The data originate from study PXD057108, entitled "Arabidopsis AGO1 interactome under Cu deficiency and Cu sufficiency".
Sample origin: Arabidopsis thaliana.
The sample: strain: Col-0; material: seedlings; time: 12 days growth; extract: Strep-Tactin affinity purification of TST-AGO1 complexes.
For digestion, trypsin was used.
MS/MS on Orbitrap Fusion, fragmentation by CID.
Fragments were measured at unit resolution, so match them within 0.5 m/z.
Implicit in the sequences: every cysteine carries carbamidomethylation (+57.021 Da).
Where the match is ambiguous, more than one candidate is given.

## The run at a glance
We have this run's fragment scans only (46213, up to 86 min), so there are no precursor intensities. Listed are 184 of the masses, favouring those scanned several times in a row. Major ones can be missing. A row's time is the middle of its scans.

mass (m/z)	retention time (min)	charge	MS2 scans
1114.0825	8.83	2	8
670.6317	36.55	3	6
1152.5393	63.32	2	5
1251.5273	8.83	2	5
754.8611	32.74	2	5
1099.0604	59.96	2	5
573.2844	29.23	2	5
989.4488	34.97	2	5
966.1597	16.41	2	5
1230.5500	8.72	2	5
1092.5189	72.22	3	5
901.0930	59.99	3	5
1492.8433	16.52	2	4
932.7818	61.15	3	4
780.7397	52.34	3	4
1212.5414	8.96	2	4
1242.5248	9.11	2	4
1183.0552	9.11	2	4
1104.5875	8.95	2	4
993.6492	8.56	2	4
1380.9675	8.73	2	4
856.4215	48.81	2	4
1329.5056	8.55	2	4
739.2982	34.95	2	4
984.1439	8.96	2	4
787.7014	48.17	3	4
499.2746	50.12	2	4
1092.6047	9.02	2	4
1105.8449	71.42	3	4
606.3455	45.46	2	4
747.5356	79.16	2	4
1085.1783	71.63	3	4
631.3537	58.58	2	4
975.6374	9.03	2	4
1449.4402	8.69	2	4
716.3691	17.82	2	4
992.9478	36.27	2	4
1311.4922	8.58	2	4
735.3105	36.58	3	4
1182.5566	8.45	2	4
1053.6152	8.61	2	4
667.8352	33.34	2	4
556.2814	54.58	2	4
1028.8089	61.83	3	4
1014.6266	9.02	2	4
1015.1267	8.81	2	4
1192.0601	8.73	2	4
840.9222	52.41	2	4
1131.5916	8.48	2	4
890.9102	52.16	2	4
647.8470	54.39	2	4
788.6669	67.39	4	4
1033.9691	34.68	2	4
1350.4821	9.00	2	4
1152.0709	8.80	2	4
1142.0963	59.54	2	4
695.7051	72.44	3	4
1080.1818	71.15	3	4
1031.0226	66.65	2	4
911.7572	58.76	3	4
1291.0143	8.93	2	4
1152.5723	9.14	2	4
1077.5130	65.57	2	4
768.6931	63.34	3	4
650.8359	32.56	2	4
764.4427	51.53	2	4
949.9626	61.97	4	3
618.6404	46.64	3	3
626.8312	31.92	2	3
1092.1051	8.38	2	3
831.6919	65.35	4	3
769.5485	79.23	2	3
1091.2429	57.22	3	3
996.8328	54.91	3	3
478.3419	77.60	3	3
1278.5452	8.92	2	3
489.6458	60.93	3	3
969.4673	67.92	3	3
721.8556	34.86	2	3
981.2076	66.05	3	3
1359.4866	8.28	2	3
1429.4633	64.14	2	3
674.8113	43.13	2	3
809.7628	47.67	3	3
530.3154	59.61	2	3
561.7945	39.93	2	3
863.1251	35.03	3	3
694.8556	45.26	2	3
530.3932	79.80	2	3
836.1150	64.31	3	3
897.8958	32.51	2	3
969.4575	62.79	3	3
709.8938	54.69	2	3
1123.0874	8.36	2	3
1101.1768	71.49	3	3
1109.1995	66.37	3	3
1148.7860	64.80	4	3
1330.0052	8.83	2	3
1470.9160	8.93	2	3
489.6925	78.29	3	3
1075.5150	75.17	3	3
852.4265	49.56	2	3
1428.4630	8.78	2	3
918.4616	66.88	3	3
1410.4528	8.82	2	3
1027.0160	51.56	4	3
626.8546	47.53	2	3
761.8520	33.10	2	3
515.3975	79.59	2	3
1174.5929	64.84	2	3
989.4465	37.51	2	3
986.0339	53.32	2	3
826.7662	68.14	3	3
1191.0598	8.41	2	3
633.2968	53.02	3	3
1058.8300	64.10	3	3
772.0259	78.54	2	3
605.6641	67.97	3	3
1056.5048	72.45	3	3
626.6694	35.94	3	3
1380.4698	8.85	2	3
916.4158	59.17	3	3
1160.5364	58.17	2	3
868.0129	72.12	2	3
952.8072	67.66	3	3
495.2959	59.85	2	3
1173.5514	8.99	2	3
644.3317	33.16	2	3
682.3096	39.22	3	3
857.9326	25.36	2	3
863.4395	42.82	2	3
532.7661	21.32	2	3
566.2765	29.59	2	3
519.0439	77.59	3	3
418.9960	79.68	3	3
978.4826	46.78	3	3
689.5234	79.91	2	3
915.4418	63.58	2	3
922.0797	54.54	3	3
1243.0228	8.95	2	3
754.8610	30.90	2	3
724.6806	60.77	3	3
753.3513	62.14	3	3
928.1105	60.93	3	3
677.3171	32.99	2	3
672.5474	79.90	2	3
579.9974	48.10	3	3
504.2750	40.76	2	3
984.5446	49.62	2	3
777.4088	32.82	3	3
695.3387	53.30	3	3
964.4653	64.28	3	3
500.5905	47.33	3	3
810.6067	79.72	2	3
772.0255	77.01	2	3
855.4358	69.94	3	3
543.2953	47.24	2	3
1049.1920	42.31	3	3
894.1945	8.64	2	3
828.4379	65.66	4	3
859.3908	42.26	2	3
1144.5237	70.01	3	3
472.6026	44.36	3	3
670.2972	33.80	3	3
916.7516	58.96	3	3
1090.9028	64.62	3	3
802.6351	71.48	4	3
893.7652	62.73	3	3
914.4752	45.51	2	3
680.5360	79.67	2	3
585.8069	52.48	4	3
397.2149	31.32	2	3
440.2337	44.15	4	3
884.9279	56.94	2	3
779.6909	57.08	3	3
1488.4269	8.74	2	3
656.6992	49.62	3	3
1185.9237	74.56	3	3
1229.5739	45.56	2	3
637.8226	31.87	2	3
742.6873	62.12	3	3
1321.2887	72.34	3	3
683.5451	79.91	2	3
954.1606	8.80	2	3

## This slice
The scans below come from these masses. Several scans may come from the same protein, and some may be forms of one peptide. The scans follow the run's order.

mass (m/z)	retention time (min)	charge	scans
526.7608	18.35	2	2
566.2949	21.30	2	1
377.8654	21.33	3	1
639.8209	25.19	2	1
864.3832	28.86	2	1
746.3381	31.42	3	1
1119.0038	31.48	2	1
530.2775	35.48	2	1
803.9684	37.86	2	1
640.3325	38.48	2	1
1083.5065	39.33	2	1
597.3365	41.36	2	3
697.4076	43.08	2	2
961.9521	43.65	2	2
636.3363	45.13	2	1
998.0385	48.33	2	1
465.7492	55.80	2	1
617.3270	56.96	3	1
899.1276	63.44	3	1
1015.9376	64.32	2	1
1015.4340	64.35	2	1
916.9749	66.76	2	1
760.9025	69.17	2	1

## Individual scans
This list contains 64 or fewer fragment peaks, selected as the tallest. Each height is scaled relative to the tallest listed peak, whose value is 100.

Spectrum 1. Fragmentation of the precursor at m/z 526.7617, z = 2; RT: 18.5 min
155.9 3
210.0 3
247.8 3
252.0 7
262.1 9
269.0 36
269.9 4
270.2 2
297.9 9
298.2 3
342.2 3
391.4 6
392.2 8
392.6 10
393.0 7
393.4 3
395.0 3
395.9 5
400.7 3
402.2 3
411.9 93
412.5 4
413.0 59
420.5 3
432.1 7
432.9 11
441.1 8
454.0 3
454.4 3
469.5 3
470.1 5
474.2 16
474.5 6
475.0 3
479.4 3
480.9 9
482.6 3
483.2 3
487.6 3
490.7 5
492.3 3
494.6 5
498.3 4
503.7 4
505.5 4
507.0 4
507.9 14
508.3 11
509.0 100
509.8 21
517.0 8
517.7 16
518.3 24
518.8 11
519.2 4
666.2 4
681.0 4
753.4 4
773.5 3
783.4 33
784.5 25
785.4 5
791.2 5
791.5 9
Ions assigned: {"262.1": "y2 +SR", "666.2": "y5 +FKE", "753.4": "y6 +S", "441.1": "y7^2+ +Q", "791.5": "b7", "517.7": "prec-18^2+"}
Rank 1: GNQSFKESR
Chance of being right: 90%
Protein: Zinc finger (C3HC4-type RING finger) family protein (IAP1, F4ICB5)

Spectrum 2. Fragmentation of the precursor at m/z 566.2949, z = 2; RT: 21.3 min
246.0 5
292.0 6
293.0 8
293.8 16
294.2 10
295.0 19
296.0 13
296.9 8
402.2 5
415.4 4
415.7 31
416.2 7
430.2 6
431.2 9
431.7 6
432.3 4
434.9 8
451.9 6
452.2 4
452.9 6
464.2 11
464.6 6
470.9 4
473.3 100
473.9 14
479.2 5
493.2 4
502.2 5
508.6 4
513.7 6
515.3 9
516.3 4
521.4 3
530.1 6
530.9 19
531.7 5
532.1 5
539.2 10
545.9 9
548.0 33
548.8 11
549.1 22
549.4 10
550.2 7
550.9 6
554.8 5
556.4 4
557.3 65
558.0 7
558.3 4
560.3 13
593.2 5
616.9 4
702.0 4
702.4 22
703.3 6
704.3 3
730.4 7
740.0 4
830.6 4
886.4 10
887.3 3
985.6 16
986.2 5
Ions assigned: {"539.2": "y5", "702.4": "y6 +Y", "830.6": "y7 +K", "415.7": "y7^2+", "473.3": "y8^2+ +D", "530.9": "y9^2+ +D", "430.2": "b4", "593.2": "b5 +Y", "730.4": "b6 +H", "886.4": "b8 +GV", "985.6": "b9 +V", "557.3": "prec-18^2+", "703.3": "y6 isotope", "887.3": "b8 isotope"}
Rank 1: ADDKYHGVVK
Chance of being right: 99%
Protein: 1-deoxy-D-xylulose-5-phosphate synthase, chloroplastic (DXS, Q38854)

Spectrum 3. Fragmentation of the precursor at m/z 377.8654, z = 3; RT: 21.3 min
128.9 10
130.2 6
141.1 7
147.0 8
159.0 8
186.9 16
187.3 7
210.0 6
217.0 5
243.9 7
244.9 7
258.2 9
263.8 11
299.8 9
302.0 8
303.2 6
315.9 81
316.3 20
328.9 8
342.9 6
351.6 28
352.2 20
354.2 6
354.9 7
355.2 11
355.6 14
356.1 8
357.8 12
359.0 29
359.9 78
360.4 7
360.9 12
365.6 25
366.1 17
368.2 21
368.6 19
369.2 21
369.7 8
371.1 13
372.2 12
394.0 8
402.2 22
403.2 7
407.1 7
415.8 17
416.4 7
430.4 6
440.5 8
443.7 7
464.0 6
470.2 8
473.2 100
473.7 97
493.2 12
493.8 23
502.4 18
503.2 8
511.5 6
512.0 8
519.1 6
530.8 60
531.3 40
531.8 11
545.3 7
The same neutral mass as scan 2, in a different charge state and at about the same time. The peaks in common include scan 2's y7^2+, y8^2+ and y9^2+.
Ions assigned: {"147.0": "y1 +K", "402.2": "y4 +GVV", "351.6": "y6^2+ +YH", "415.8": "y7^2+ +K", "473.2": "y8^2+ +D", "315.9": "y8^3+", "530.8": "y9^2+ +D", "186.9": "b2 +AD", "302.0": "b3 +D", "365.6": "b6^2+ +KYH", "443.7": "b8^2+ +GV", "493.2": "b9^2+ +V", "403.2": "y4 isotope"}
Rank 1: ADDKYHGVVK
Chance of being right: 99%
Protein: 1-deoxy-D-xylulose-5-phosphate synthase, chloroplastic (DXS, Q38854)

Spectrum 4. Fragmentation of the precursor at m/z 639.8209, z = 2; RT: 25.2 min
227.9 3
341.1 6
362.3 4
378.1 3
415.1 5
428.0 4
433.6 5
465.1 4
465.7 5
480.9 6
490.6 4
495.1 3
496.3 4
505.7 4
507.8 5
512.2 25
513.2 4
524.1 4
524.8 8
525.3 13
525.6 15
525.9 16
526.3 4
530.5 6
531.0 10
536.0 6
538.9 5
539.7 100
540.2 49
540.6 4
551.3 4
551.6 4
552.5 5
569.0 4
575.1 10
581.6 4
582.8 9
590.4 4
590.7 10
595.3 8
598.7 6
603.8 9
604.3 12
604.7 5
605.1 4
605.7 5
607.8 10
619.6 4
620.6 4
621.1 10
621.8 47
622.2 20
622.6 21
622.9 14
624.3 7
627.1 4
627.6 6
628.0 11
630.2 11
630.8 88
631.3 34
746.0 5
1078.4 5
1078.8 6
Ions assigned: {"362.3": "y4", "624.3": "y6 +FD", "1078.4": "y10", "539.7": "y10^2+", "590.7": "y11^2+ +T", "531.0": "y10-18^2+", "524.1": "b5-17", "630.8": "prec-18^2+"}
Rank 1: VTPDKNFDGTGK
Chance of being right: 90%
Protein: Membrane metalloprotease ARASP, chloroplastic (ARASP, O80885)

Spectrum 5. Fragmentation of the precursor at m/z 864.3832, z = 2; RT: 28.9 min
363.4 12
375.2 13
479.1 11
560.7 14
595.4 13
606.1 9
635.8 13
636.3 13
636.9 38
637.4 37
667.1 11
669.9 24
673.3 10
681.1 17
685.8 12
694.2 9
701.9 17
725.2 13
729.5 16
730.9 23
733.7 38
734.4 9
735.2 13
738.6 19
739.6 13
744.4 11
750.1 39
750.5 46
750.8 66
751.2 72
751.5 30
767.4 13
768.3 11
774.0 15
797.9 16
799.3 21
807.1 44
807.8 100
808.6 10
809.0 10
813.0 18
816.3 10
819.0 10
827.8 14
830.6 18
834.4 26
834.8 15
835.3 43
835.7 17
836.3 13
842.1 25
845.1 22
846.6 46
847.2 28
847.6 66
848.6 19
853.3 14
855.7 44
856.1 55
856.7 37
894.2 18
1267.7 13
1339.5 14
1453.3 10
Ions assigned: {"375.2": "y3 +VEK", "834.4": "y7", "669.9": "y11^2+", "807.8": "y13^2+ +CD", "667.1": "b5", "894.2": "b7 +QV", "816.3": "y7-18", "767.4": "a6", "855.7": "prec-18^2+"}
Rank 1: NCDNYQVTKDDVEK
Chance of being right: 90%
Protein: Aconitate hydratase 2, mitochondrial (ACO2, Q94A28)

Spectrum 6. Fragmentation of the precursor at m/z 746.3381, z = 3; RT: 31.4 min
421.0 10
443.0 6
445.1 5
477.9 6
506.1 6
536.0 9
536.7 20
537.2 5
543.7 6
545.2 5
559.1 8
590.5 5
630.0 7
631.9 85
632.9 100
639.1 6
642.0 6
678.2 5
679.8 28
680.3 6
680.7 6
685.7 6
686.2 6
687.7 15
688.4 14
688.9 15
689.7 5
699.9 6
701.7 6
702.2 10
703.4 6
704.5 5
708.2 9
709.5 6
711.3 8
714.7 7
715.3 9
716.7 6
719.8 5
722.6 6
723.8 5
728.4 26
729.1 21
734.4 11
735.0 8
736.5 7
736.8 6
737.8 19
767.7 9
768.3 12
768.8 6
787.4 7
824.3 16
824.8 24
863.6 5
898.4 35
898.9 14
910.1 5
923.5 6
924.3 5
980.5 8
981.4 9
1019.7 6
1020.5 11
Ions assigned: {"545.2": "y5", "708.2": "y6 +Y", "923.5": "y8 +SQ", "980.5": "y9 +G", "687.7": "y12^2+ +PCH", "768.3": "y13^2+ +C", "824.8": "y14^2+ +L", "898.4": "y15^2+ +F", "559.1": "y10^2+ or b14-18^3+"}
Rank 1: AENKFLCPCHGSQYNAQGR
Chance of being right: 99%
Protein: Cytochrome b6-f complex iron-sulfur subunit, chloroplastic (petC, Q9ZR03)

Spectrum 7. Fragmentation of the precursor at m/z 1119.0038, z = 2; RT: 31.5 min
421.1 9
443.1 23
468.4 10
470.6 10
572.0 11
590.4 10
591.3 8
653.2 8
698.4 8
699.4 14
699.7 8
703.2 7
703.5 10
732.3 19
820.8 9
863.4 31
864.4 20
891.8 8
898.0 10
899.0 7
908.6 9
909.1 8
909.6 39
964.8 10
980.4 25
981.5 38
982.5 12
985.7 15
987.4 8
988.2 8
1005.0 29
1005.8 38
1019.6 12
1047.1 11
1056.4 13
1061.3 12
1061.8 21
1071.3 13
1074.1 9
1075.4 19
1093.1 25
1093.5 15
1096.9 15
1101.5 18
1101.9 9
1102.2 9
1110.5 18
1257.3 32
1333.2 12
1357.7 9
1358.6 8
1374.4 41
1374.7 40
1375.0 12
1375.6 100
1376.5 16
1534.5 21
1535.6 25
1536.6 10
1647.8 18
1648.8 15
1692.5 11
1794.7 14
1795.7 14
Ions assigned: {"980.4": "y9", "1374.4": "y12 +PCH", "1534.5": "y13 +C", "1647.8": "y14 +L", "1794.7": "y15 +F", "898.0": "y15^2+", "443.1": "b4", "590.4": "b5 +F", "703.5": "b6 +L", "863.4": "b7 +C", "1257.3": "b10 +PCH", "1692.5": "b14", "572.0": "b5-18", "864.4": "b7 isotope", "1535.6": "y13 isotope", "1648.8": "y14 isotope", "1795.7": "y15 isotope"}
Rank 1: AENKFLCPCHGSQYNAQGR
Chance of being right: 90%
Protein: Cytochrome b6-f complex iron-sulfur subunit, chloroplastic (petC, Q9ZR03)

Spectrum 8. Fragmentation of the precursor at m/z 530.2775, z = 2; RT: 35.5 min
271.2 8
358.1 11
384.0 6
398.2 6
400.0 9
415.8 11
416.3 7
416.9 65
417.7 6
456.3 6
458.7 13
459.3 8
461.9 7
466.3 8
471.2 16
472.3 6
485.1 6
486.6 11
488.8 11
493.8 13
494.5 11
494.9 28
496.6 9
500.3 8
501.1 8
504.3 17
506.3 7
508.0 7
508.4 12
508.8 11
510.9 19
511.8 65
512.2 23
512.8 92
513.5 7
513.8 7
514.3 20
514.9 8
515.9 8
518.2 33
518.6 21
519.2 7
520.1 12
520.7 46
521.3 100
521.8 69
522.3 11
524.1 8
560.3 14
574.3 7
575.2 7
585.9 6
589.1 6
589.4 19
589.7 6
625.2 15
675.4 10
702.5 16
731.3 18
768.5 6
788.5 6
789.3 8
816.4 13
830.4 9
Ions assigned: {"518.2": "y4", "589.4": "y5 +A", "702.5": "y6 +I", "830.4": "y7 +Q", "415.8": "y7^2+", "358.1": "b3 +NDQ", "471.2": "b4 +I", "625.2": "b6-18", "521.3": "prec-18^2+", "472.3": "b4 isotope"}
Rank 1: NDQIATLER
Chance of being right: 98%
Protein: Kinesin-like protein KIN-7K, chloroplastic (KIN7K, F4J8L3)

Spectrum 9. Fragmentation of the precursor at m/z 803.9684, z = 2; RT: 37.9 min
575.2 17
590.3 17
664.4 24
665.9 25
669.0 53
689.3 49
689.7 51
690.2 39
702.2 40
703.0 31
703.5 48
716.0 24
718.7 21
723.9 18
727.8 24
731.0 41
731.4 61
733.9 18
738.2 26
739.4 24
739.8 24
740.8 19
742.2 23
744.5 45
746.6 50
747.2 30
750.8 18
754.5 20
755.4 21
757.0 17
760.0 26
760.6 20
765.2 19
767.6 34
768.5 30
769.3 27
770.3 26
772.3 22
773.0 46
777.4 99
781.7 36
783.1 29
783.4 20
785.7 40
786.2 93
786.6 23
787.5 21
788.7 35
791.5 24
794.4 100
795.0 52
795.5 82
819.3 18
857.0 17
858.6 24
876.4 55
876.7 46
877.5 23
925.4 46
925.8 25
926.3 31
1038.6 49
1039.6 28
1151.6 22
Ions assigned: {"590.3": "y5", "689.3": "y6 +V", "788.7": "y7 +V", "925.4": "y8 +H", "1038.6": "y9 +I", "1151.6": "y10 +L", "703.0": "y13^2+ +GPV", "664.4": "b7-18", "795.0": "prec-18^2+", "1039.6": "y9 isotope"}
Rank 1: TTGPVLIHVVTEKGR
Chance of being right: 99%
Protein: 1-deoxy-D-xylulose-5-phosphate synthase, chloroplastic (DXS, Q38854)

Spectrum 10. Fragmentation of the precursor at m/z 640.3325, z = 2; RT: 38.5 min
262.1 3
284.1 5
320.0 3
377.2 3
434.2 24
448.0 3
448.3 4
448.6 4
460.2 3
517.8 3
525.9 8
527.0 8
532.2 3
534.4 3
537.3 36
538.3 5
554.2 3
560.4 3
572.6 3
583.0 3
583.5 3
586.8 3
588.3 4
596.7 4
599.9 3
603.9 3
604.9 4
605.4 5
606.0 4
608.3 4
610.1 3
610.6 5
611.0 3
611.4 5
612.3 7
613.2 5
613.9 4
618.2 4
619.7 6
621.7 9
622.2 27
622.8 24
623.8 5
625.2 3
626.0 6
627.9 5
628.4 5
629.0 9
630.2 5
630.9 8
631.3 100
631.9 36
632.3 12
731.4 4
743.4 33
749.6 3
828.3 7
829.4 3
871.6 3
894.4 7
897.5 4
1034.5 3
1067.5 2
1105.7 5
Ions assigned: {"537.3": "y4", "628.4": "b5", "743.4": "b6 +D", "871.6": "b7 +Q", "1034.5": "b8 +Y", "731.4": "y6-18", "611.4": "b5-17", "631.3": "prec-18^2+", "538.3": "y4 isotope"}
Rank 1: RLFNPDQYAR
Chance of being right: 95%
Protein: GDSL esterase/lipase At4g30140 (At4g30140, Q9SZW7)

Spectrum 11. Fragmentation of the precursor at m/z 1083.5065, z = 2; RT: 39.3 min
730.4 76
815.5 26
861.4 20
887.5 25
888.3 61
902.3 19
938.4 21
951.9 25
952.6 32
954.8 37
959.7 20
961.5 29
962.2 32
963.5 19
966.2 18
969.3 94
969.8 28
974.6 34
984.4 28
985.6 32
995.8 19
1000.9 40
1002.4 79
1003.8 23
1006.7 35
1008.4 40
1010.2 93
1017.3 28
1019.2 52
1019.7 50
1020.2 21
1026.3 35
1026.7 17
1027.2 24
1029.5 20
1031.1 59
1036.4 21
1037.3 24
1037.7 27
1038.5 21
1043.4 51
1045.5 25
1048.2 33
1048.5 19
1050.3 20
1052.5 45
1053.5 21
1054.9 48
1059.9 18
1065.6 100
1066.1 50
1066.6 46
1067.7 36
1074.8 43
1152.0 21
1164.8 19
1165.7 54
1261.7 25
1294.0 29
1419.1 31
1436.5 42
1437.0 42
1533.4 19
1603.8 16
Ions assigned: {"730.4": "y7", "1008.4": "y9 +YD", "1065.6": "y10 +G", "1164.8": "y11 +V", "961.5": "y17^2+", "1019.2": "y18^2+ +D", "887.5": "b7", "1002.4": "b8 +D", "1436.5": "b12", "1048.5": "y10-17", "984.4": "b8-18", "1533.4": "b13-18", "1074.8": "prec-18^2+"}
Rank 1: EDEERLDDVGYDDVGGVRK
Chance of being right: 90%
Protein: Cell division control protein 48 homolog A (CDC48A, P54609)

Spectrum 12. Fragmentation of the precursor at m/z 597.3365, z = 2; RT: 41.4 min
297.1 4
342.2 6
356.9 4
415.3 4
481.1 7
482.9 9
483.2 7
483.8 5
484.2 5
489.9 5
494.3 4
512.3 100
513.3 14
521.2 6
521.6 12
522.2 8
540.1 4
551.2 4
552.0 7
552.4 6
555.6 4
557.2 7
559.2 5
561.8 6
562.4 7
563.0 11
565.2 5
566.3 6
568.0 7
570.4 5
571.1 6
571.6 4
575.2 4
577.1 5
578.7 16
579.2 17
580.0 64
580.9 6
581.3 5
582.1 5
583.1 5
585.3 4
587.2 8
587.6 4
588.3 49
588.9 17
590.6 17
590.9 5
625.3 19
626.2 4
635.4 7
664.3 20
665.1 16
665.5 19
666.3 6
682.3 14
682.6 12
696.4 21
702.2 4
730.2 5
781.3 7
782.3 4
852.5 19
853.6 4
Ions assigned: {"415.3": "y4", "512.3": "y5 +P", "625.3": "y6 +L", "696.4": "y7 +A", "852.5": "y9 +GV", "342.2": "b4", "682.3": "b8", "494.3": "y5-18", "551.2": "b7-18", "664.3": "b8-18", "588.3": "prec-18^2+", "513.3": "y5 isotope", "626.2": "y6 isotope", "853.6": "y9 isotope"}
Rank 1: GNGIGVALPPGNK
Chance of being right: 99%
Protein: 1-deoxy-D-xylulose-5-phosphate synthase, chloroplastic (DXS, Q38854)

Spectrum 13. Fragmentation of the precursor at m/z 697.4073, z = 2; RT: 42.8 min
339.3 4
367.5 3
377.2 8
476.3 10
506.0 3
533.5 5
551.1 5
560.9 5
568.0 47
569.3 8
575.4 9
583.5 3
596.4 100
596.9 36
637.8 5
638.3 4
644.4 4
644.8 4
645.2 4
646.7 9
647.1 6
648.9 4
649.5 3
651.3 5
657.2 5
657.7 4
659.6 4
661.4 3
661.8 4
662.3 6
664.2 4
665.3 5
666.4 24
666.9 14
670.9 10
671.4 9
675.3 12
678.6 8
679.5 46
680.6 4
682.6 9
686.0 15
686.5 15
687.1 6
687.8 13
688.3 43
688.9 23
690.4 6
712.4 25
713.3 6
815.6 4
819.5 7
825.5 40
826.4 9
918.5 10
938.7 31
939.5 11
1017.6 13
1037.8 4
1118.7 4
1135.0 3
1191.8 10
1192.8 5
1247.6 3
Relative to scan 9, this peptide measures about 213.12 Da lighter. Shifted by that mass: scan 9's y5 to 377.2 (y3 here), y6 to 476.3 (y4 here), y7 to 575.4 (y5 here), y8 to 712.4 (y6 here), y9 to 825.5 (y7 here).
Ions assigned: {"377.2": "y3 +TEK", "476.3": "y4 +V", "575.4": "y5 +V", "712.4": "y6 +H", "825.5": "y7 +I", "938.7": "y8 +L", "1037.8": "y9 +V", "568.0": "y10^2+ +P", "1191.8": "y11 +G", "596.4": "y11^2+", "569.3": "b6", "682.6": "b7 +I", "819.5": "b8 +H", "918.5": "b9 +V", "1017.6": "b10 +V", "1118.7": "b11 +T", "1247.6": "b12 +E", "339.3": "b4-18", "688.3": "prec-18^2+", "713.3": "y6 isotope", "826.4": "y7 isotope", "939.5": "y8 isotope", "1192.8": "y11 isotope"}
Rank 1: TTGPVLIHVVTEK
Chance of being right: 99%
Protein: 1-deoxy-D-xylulose-5-phosphate synthase, chloroplastic (DXS, Q38854)

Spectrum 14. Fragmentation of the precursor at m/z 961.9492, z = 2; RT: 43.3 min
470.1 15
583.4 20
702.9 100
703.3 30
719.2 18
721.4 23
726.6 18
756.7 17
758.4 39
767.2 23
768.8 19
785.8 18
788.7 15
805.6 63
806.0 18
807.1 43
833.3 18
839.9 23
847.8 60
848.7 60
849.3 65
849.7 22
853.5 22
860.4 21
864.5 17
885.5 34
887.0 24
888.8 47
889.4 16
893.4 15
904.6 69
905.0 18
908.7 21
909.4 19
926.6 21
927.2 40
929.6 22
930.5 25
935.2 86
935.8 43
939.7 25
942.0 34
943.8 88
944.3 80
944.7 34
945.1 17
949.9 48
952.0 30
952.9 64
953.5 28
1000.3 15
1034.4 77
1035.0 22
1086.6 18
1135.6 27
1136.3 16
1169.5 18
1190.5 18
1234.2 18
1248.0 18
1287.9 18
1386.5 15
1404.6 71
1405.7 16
Ions assigned: {"583.4": "y4", "1034.4": "y8", "1135.6": "y9 +T", "1404.6": "y12 +PAT", "702.9": "y12^2+", "849.3": "y14^2+ +YE", "889.4": "b8", "1386.5": "y12-18", "952.9": "prec-18^2+", "1405.7": "y12 isotope"}
Rank 1: LLYEPATTPCGHTFCR
Chance of being right: 99%
Protein: Zinc finger (C3HC4-type RING finger) family protein (IAP1, F4ICB5)

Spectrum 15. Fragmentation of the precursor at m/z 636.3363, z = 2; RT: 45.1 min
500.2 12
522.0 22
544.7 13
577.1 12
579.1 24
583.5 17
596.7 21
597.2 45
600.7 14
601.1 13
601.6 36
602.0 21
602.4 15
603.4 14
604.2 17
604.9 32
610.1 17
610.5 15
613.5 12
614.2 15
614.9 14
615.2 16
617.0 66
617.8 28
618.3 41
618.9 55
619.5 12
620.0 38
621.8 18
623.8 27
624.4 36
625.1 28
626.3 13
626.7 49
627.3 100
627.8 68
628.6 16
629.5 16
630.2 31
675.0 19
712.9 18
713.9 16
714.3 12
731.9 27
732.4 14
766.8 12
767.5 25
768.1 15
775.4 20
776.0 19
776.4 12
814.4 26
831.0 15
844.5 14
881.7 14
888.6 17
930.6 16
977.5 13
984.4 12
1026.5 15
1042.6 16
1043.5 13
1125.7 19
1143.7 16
Ions assigned: {"814.4": "y6", "1042.6": "y8 +LD", "1143.7": "y9 +T", "984.4": "b8", "627.3": "prec-18^2+", "1043.5": "y8 isotope"}
Rank 1: KTLDSFYELR
Chance of being right: 90%
Protein: CYP706A5 (At4g12310, A0A178UVW4)

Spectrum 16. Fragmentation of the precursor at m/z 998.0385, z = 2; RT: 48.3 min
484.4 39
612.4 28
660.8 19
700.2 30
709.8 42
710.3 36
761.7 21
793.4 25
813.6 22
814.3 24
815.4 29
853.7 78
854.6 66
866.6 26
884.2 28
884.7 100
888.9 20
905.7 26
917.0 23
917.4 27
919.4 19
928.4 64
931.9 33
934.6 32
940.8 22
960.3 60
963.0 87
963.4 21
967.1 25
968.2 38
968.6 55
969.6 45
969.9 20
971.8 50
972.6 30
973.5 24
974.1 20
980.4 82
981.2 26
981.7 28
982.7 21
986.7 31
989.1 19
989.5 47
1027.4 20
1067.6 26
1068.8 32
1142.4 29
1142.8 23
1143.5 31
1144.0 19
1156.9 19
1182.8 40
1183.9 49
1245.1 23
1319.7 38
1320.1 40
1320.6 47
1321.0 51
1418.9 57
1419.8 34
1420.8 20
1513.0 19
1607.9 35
Ions assigned: {"484.4": "y4", "612.4": "y5 +K", "853.7": "y7 +LQ", "968.6": "y8 +D", "1067.6": "y9 +V", "1182.8": "y10 +D", "1320.1": "y11 +H", "660.8": "y11^2+", "1418.9": "y12 +V", "710.3": "y12^2+", "813.6": "b7", "928.4": "b8 +D", "1027.4": "b9 +V", "1142.4": "b10 +D", "989.1": "prec-18^2+", "1419.8": "y12 isotope"}
Rank 1: AYDQVVHDVDLQKLPVR
Chance of being right: 99%
Protein: 1-deoxy-D-xylulose-5-phosphate synthase, chloroplastic (DXS, Q38854)

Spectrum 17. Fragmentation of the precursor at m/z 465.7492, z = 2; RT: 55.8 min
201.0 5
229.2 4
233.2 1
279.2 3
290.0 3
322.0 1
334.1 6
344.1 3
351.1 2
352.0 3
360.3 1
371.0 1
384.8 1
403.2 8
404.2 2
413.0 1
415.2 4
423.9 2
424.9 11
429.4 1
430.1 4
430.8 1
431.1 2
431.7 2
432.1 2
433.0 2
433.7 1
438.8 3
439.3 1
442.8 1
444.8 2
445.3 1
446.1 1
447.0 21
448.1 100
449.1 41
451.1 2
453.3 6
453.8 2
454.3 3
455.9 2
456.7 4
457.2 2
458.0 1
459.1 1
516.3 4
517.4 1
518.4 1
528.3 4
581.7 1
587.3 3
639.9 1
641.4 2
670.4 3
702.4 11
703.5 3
Ions assigned: {"403.2": "y3 +LDR", "516.3": "y4 +I", "587.3": "y5 +A", "702.4": "y6 +D", "229.2": "b2 +DL", "344.1": "b3 +D", "415.2": "b4 +A", "528.3": "b5 +I", "404.2": "y3 isotope", "517.4": "y4 isotope", "703.5": "y6 isotope"}
Rank 1: DLDAILDR
Chance of being right: 90%
Protein: CYP706A5 (At4g12310, A0A178UVW4)

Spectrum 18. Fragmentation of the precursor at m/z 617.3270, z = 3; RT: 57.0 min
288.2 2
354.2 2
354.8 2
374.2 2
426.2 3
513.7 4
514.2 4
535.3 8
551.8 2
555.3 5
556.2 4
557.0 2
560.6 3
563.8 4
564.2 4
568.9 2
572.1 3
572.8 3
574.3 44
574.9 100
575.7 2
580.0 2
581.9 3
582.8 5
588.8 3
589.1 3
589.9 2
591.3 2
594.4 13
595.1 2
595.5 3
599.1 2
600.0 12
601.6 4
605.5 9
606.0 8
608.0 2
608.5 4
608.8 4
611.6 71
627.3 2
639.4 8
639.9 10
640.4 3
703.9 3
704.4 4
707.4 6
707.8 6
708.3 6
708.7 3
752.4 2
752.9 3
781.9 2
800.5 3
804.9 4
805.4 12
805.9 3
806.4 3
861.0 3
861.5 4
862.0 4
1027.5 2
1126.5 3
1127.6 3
Ions assigned: {"594.4": "y5", "707.4": "y6 +I", "639.4": "y11^2+", "703.9": "y12^2+ +E", "805.4": "y14^2+ +SD", "861.5": "y15^2+ +L", "574.9": "y15^3+", "426.2": "b4-18", "611.6": "prec-18^3+"}
Rank 1: QLSDELRSDVIFNVSK
Chance of being right: 99%
Protein: 1-deoxy-D-xylulose-5-phosphate synthase, chloroplastic (DXS, Q38854)

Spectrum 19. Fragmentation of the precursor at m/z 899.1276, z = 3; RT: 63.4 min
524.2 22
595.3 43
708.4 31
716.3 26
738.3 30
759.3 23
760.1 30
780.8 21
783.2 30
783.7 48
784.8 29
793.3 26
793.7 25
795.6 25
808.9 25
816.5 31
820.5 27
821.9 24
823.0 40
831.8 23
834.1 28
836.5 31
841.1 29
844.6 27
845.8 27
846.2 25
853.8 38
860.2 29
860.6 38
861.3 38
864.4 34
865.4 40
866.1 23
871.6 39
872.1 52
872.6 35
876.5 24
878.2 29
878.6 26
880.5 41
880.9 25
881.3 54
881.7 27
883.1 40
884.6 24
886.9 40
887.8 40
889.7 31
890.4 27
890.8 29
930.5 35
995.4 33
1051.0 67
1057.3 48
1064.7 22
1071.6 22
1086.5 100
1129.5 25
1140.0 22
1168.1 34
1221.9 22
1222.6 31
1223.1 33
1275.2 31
Ions assigned: {"524.2": "y4", "595.3": "y5 +A", "708.4": "y6 +I", "836.5": "y7 +Q", "1064.7": "y9 +VE", "995.4": "y18^2+", "1223.1": "y22^2+", "716.3": "b13^2+", "816.5": "b15^2+ +EA", "866.1": "b16^2+ +V", "930.5": "b17^2+ +E", "1051.0": "b19^2+ +QI", "1086.5": "b20^2+ +A", "1168.1": "b21^2+ +Y"}
Rank 1: LHLDEVKPEGVVN[Deamidated]EAVEQIAYADR
Chance of being right: 60%
Protein: CobW C-terminal domain-containing protein (At1g80480, A0A654ESB2), if the peptide is right

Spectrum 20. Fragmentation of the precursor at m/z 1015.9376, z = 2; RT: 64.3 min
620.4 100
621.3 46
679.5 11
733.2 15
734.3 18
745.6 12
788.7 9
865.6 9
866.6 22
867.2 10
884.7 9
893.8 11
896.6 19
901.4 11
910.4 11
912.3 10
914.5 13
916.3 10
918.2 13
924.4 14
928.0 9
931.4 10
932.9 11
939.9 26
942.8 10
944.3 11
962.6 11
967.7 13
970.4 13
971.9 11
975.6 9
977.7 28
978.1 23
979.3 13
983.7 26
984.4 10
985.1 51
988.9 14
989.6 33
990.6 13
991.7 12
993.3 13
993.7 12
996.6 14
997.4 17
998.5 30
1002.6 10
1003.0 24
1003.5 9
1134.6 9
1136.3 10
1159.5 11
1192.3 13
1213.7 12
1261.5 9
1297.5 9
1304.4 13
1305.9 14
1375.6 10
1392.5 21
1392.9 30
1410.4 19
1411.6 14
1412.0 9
Ions assigned: {"620.4": "y6", "896.6": "y8 +YL", "983.7": "y9 +S", "1261.5": "y11 +DY", "1134.6": "b10", "1297.5": "b11 +Y", "621.3": "y6 isotope"}
Rank 1: SCDFTGTDYSYLPFGSGR via the M+1 peak
Chance of being right: 90%
Protein: CYP706A5 (At4g12310, A0A178UVW4)

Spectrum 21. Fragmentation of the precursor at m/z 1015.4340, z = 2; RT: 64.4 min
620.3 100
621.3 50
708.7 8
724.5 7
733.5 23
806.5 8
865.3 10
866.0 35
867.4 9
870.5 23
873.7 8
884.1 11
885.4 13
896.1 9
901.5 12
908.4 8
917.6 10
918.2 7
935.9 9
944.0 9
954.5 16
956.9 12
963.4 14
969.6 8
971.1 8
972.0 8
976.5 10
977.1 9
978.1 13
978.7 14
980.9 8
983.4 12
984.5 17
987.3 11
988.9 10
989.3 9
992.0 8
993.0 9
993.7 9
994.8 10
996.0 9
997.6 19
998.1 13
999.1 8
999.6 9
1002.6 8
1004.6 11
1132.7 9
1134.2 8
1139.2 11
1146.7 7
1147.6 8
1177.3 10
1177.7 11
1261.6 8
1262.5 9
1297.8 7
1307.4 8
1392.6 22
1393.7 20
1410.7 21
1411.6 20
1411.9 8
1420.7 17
Ions assigned: {"620.3": "y6", "733.5": "y7 +L", "983.4": "y9 +SY", "1146.7": "y10 +Y", "1261.6": "y11 +D", "1134.2": "b10", "1410.7": "b12 +YL", "1392.6": "b12-18", "621.3": "y6 isotope", "1393.7": "b12-18 isotope", "1411.6": "b12 isotope"}
Rank 1: SCDFTGTDYSYLPFGSGR
Chance of being right: 90%
Protein: CYP706A5 (At4g12310, A0A178UVW4)

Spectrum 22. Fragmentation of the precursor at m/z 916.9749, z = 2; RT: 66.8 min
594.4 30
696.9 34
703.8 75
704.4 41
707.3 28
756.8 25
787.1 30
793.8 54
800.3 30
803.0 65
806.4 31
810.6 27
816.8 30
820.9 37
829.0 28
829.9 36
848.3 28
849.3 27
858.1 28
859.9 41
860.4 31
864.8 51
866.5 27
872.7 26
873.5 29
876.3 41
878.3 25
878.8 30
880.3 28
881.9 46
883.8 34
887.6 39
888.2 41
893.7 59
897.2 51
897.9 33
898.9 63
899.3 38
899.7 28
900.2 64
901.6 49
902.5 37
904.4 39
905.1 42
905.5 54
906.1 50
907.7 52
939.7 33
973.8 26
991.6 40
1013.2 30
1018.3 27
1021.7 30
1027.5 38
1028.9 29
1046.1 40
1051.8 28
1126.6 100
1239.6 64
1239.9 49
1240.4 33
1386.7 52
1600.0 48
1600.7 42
Ions assigned: {"594.4": "y5", "707.3": "y6 +I", "806.4": "y7 +V", "1027.5": "b9", "1126.6": "b10 +V", "1239.6": "b11 +I", "1386.7": "b12 +F", "1600.0": "b14 +NV"}
Rank 1: [Gln->pyro-Glu]-QLSDELRSDVIFNVSK
Chance of being right: 90%
Protein: 1-deoxy-D-xylulose-5-phosphate synthase, chloroplastic (DXS, Q38854)

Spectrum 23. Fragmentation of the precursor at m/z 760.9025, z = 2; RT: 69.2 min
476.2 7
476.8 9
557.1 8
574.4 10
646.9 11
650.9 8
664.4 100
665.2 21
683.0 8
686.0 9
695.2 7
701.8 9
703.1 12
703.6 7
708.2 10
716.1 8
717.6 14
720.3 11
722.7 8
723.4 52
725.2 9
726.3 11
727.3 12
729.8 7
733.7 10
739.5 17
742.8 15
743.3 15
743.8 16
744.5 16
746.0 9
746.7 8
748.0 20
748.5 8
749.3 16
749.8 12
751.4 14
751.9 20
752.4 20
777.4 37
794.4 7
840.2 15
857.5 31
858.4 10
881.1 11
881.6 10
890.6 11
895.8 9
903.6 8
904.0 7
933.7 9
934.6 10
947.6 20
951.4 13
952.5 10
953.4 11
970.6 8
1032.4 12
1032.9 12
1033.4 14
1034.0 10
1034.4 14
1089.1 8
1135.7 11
Ions assigned: {"664.4": "y5", "777.4": "y6 +I", "890.6": "y7 +I", "947.6": "y8 +G", "1135.7": "y10 +GM", "717.6": "y13^2+ +NLA", "574.4": "b6", "744.5": "b8 +GI", "857.5": "b9 +I", "557.1": "b6-17", "726.3": "b8-18", "751.9": "prec-18^2+", "858.4": "b9 isotope"}
Rank 1: SNLAGMGIIPLCFK
Chance of being right: 90%
Protein: Aconitate hydratase 2, mitochondrial (ACO2, Q94A28)

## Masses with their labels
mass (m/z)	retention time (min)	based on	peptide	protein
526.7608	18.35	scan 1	GNQSFKESR	IAP1
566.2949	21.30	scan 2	ADDKYHGVVK	DXS
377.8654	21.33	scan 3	ADDKYHGVVK	DXS
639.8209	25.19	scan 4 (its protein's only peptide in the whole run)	VTPDKNFDGTGK	ARASP (rests on one peptide)
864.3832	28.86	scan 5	NCDNYQVTKDDVEK	ACO2
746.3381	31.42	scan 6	AENKFLCPCHGSQYNAQGR	petC
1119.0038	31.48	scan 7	AENKFLCPCHGSQYNAQGR	petC
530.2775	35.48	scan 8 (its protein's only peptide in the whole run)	NDQIATLER	KIN7K (rests on one peptide)
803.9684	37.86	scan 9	TTGPVLIHVVTEKGR	DXS
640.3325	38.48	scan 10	RLFNPDQYAR	At4g30140
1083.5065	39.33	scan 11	EDEERLDDVGYDDVGGVRK	CDC48A
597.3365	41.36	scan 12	GNGIGVALPPGNK	DXS
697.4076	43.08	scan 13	TTGPVLIHVVTEK	DXS
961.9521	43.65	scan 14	LLYEPATTPCGHTFCR	IAP1
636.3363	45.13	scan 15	KTLDSFYELR	CYP706A5 (A0A178UVW4)
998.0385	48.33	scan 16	AYDQVVHDVDLQKLPVR	DXS
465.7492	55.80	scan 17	DLDAILDR	CYP706A5 (A0A178UVW4)
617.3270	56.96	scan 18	QLSDELRSDVIFNVSK	DXS
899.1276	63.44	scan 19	LHLDEVKPEGVVN[Deamidated]EAVEQIAYADR (uncertain)	CobW C-terminal domain-containing protein (A0A654ESB2), if the peptide is right
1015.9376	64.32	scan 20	SCDFTGTDYSYLPFGSGR via the M+1 peak	CYP706A5 (A0A178UVW4)
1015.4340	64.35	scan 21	SCDFTGTDYSYLPFGSGR	CYP706A5 (A0A178UVW4)
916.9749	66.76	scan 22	[Gln->pyro-Glu]-QLSDELRSDVIFNVSK	DXS
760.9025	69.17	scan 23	SNLAGMGIIPLCFK	ACO2

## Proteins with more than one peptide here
- Scans 1 and 14: 2 peptides of Zinc finger (C3HC4-type RING finger) family protein (IAP1, F4ICB5). These scans cover residues 46-54 and 202-217 of its 491 residues.
- Scans 2, 3, 9, 12, 13, 16, 18 and 22: 6 peptides of 1-deoxy-D-xylulose-5-phosphate synthase, chloroplastic (DXS, Q38854). These scans cover residues 96-111, 352-366, 374-383, 479-495 and 559-571 of its 717 residues.
- Scans 5 and 23: 2 peptides of Aconitate hydratase 2, mitochondrial (ACO2, Q94A28). These scans cover residues 150-163 and 908-921 of its 995 residues.
- Scans 15, 17, 20 and 21: 3 peptides of CYP706A5 (At4g12310, A0A178UVW4). These scans cover residues 151-160, 257-264 and 438-455 of its 520 residues.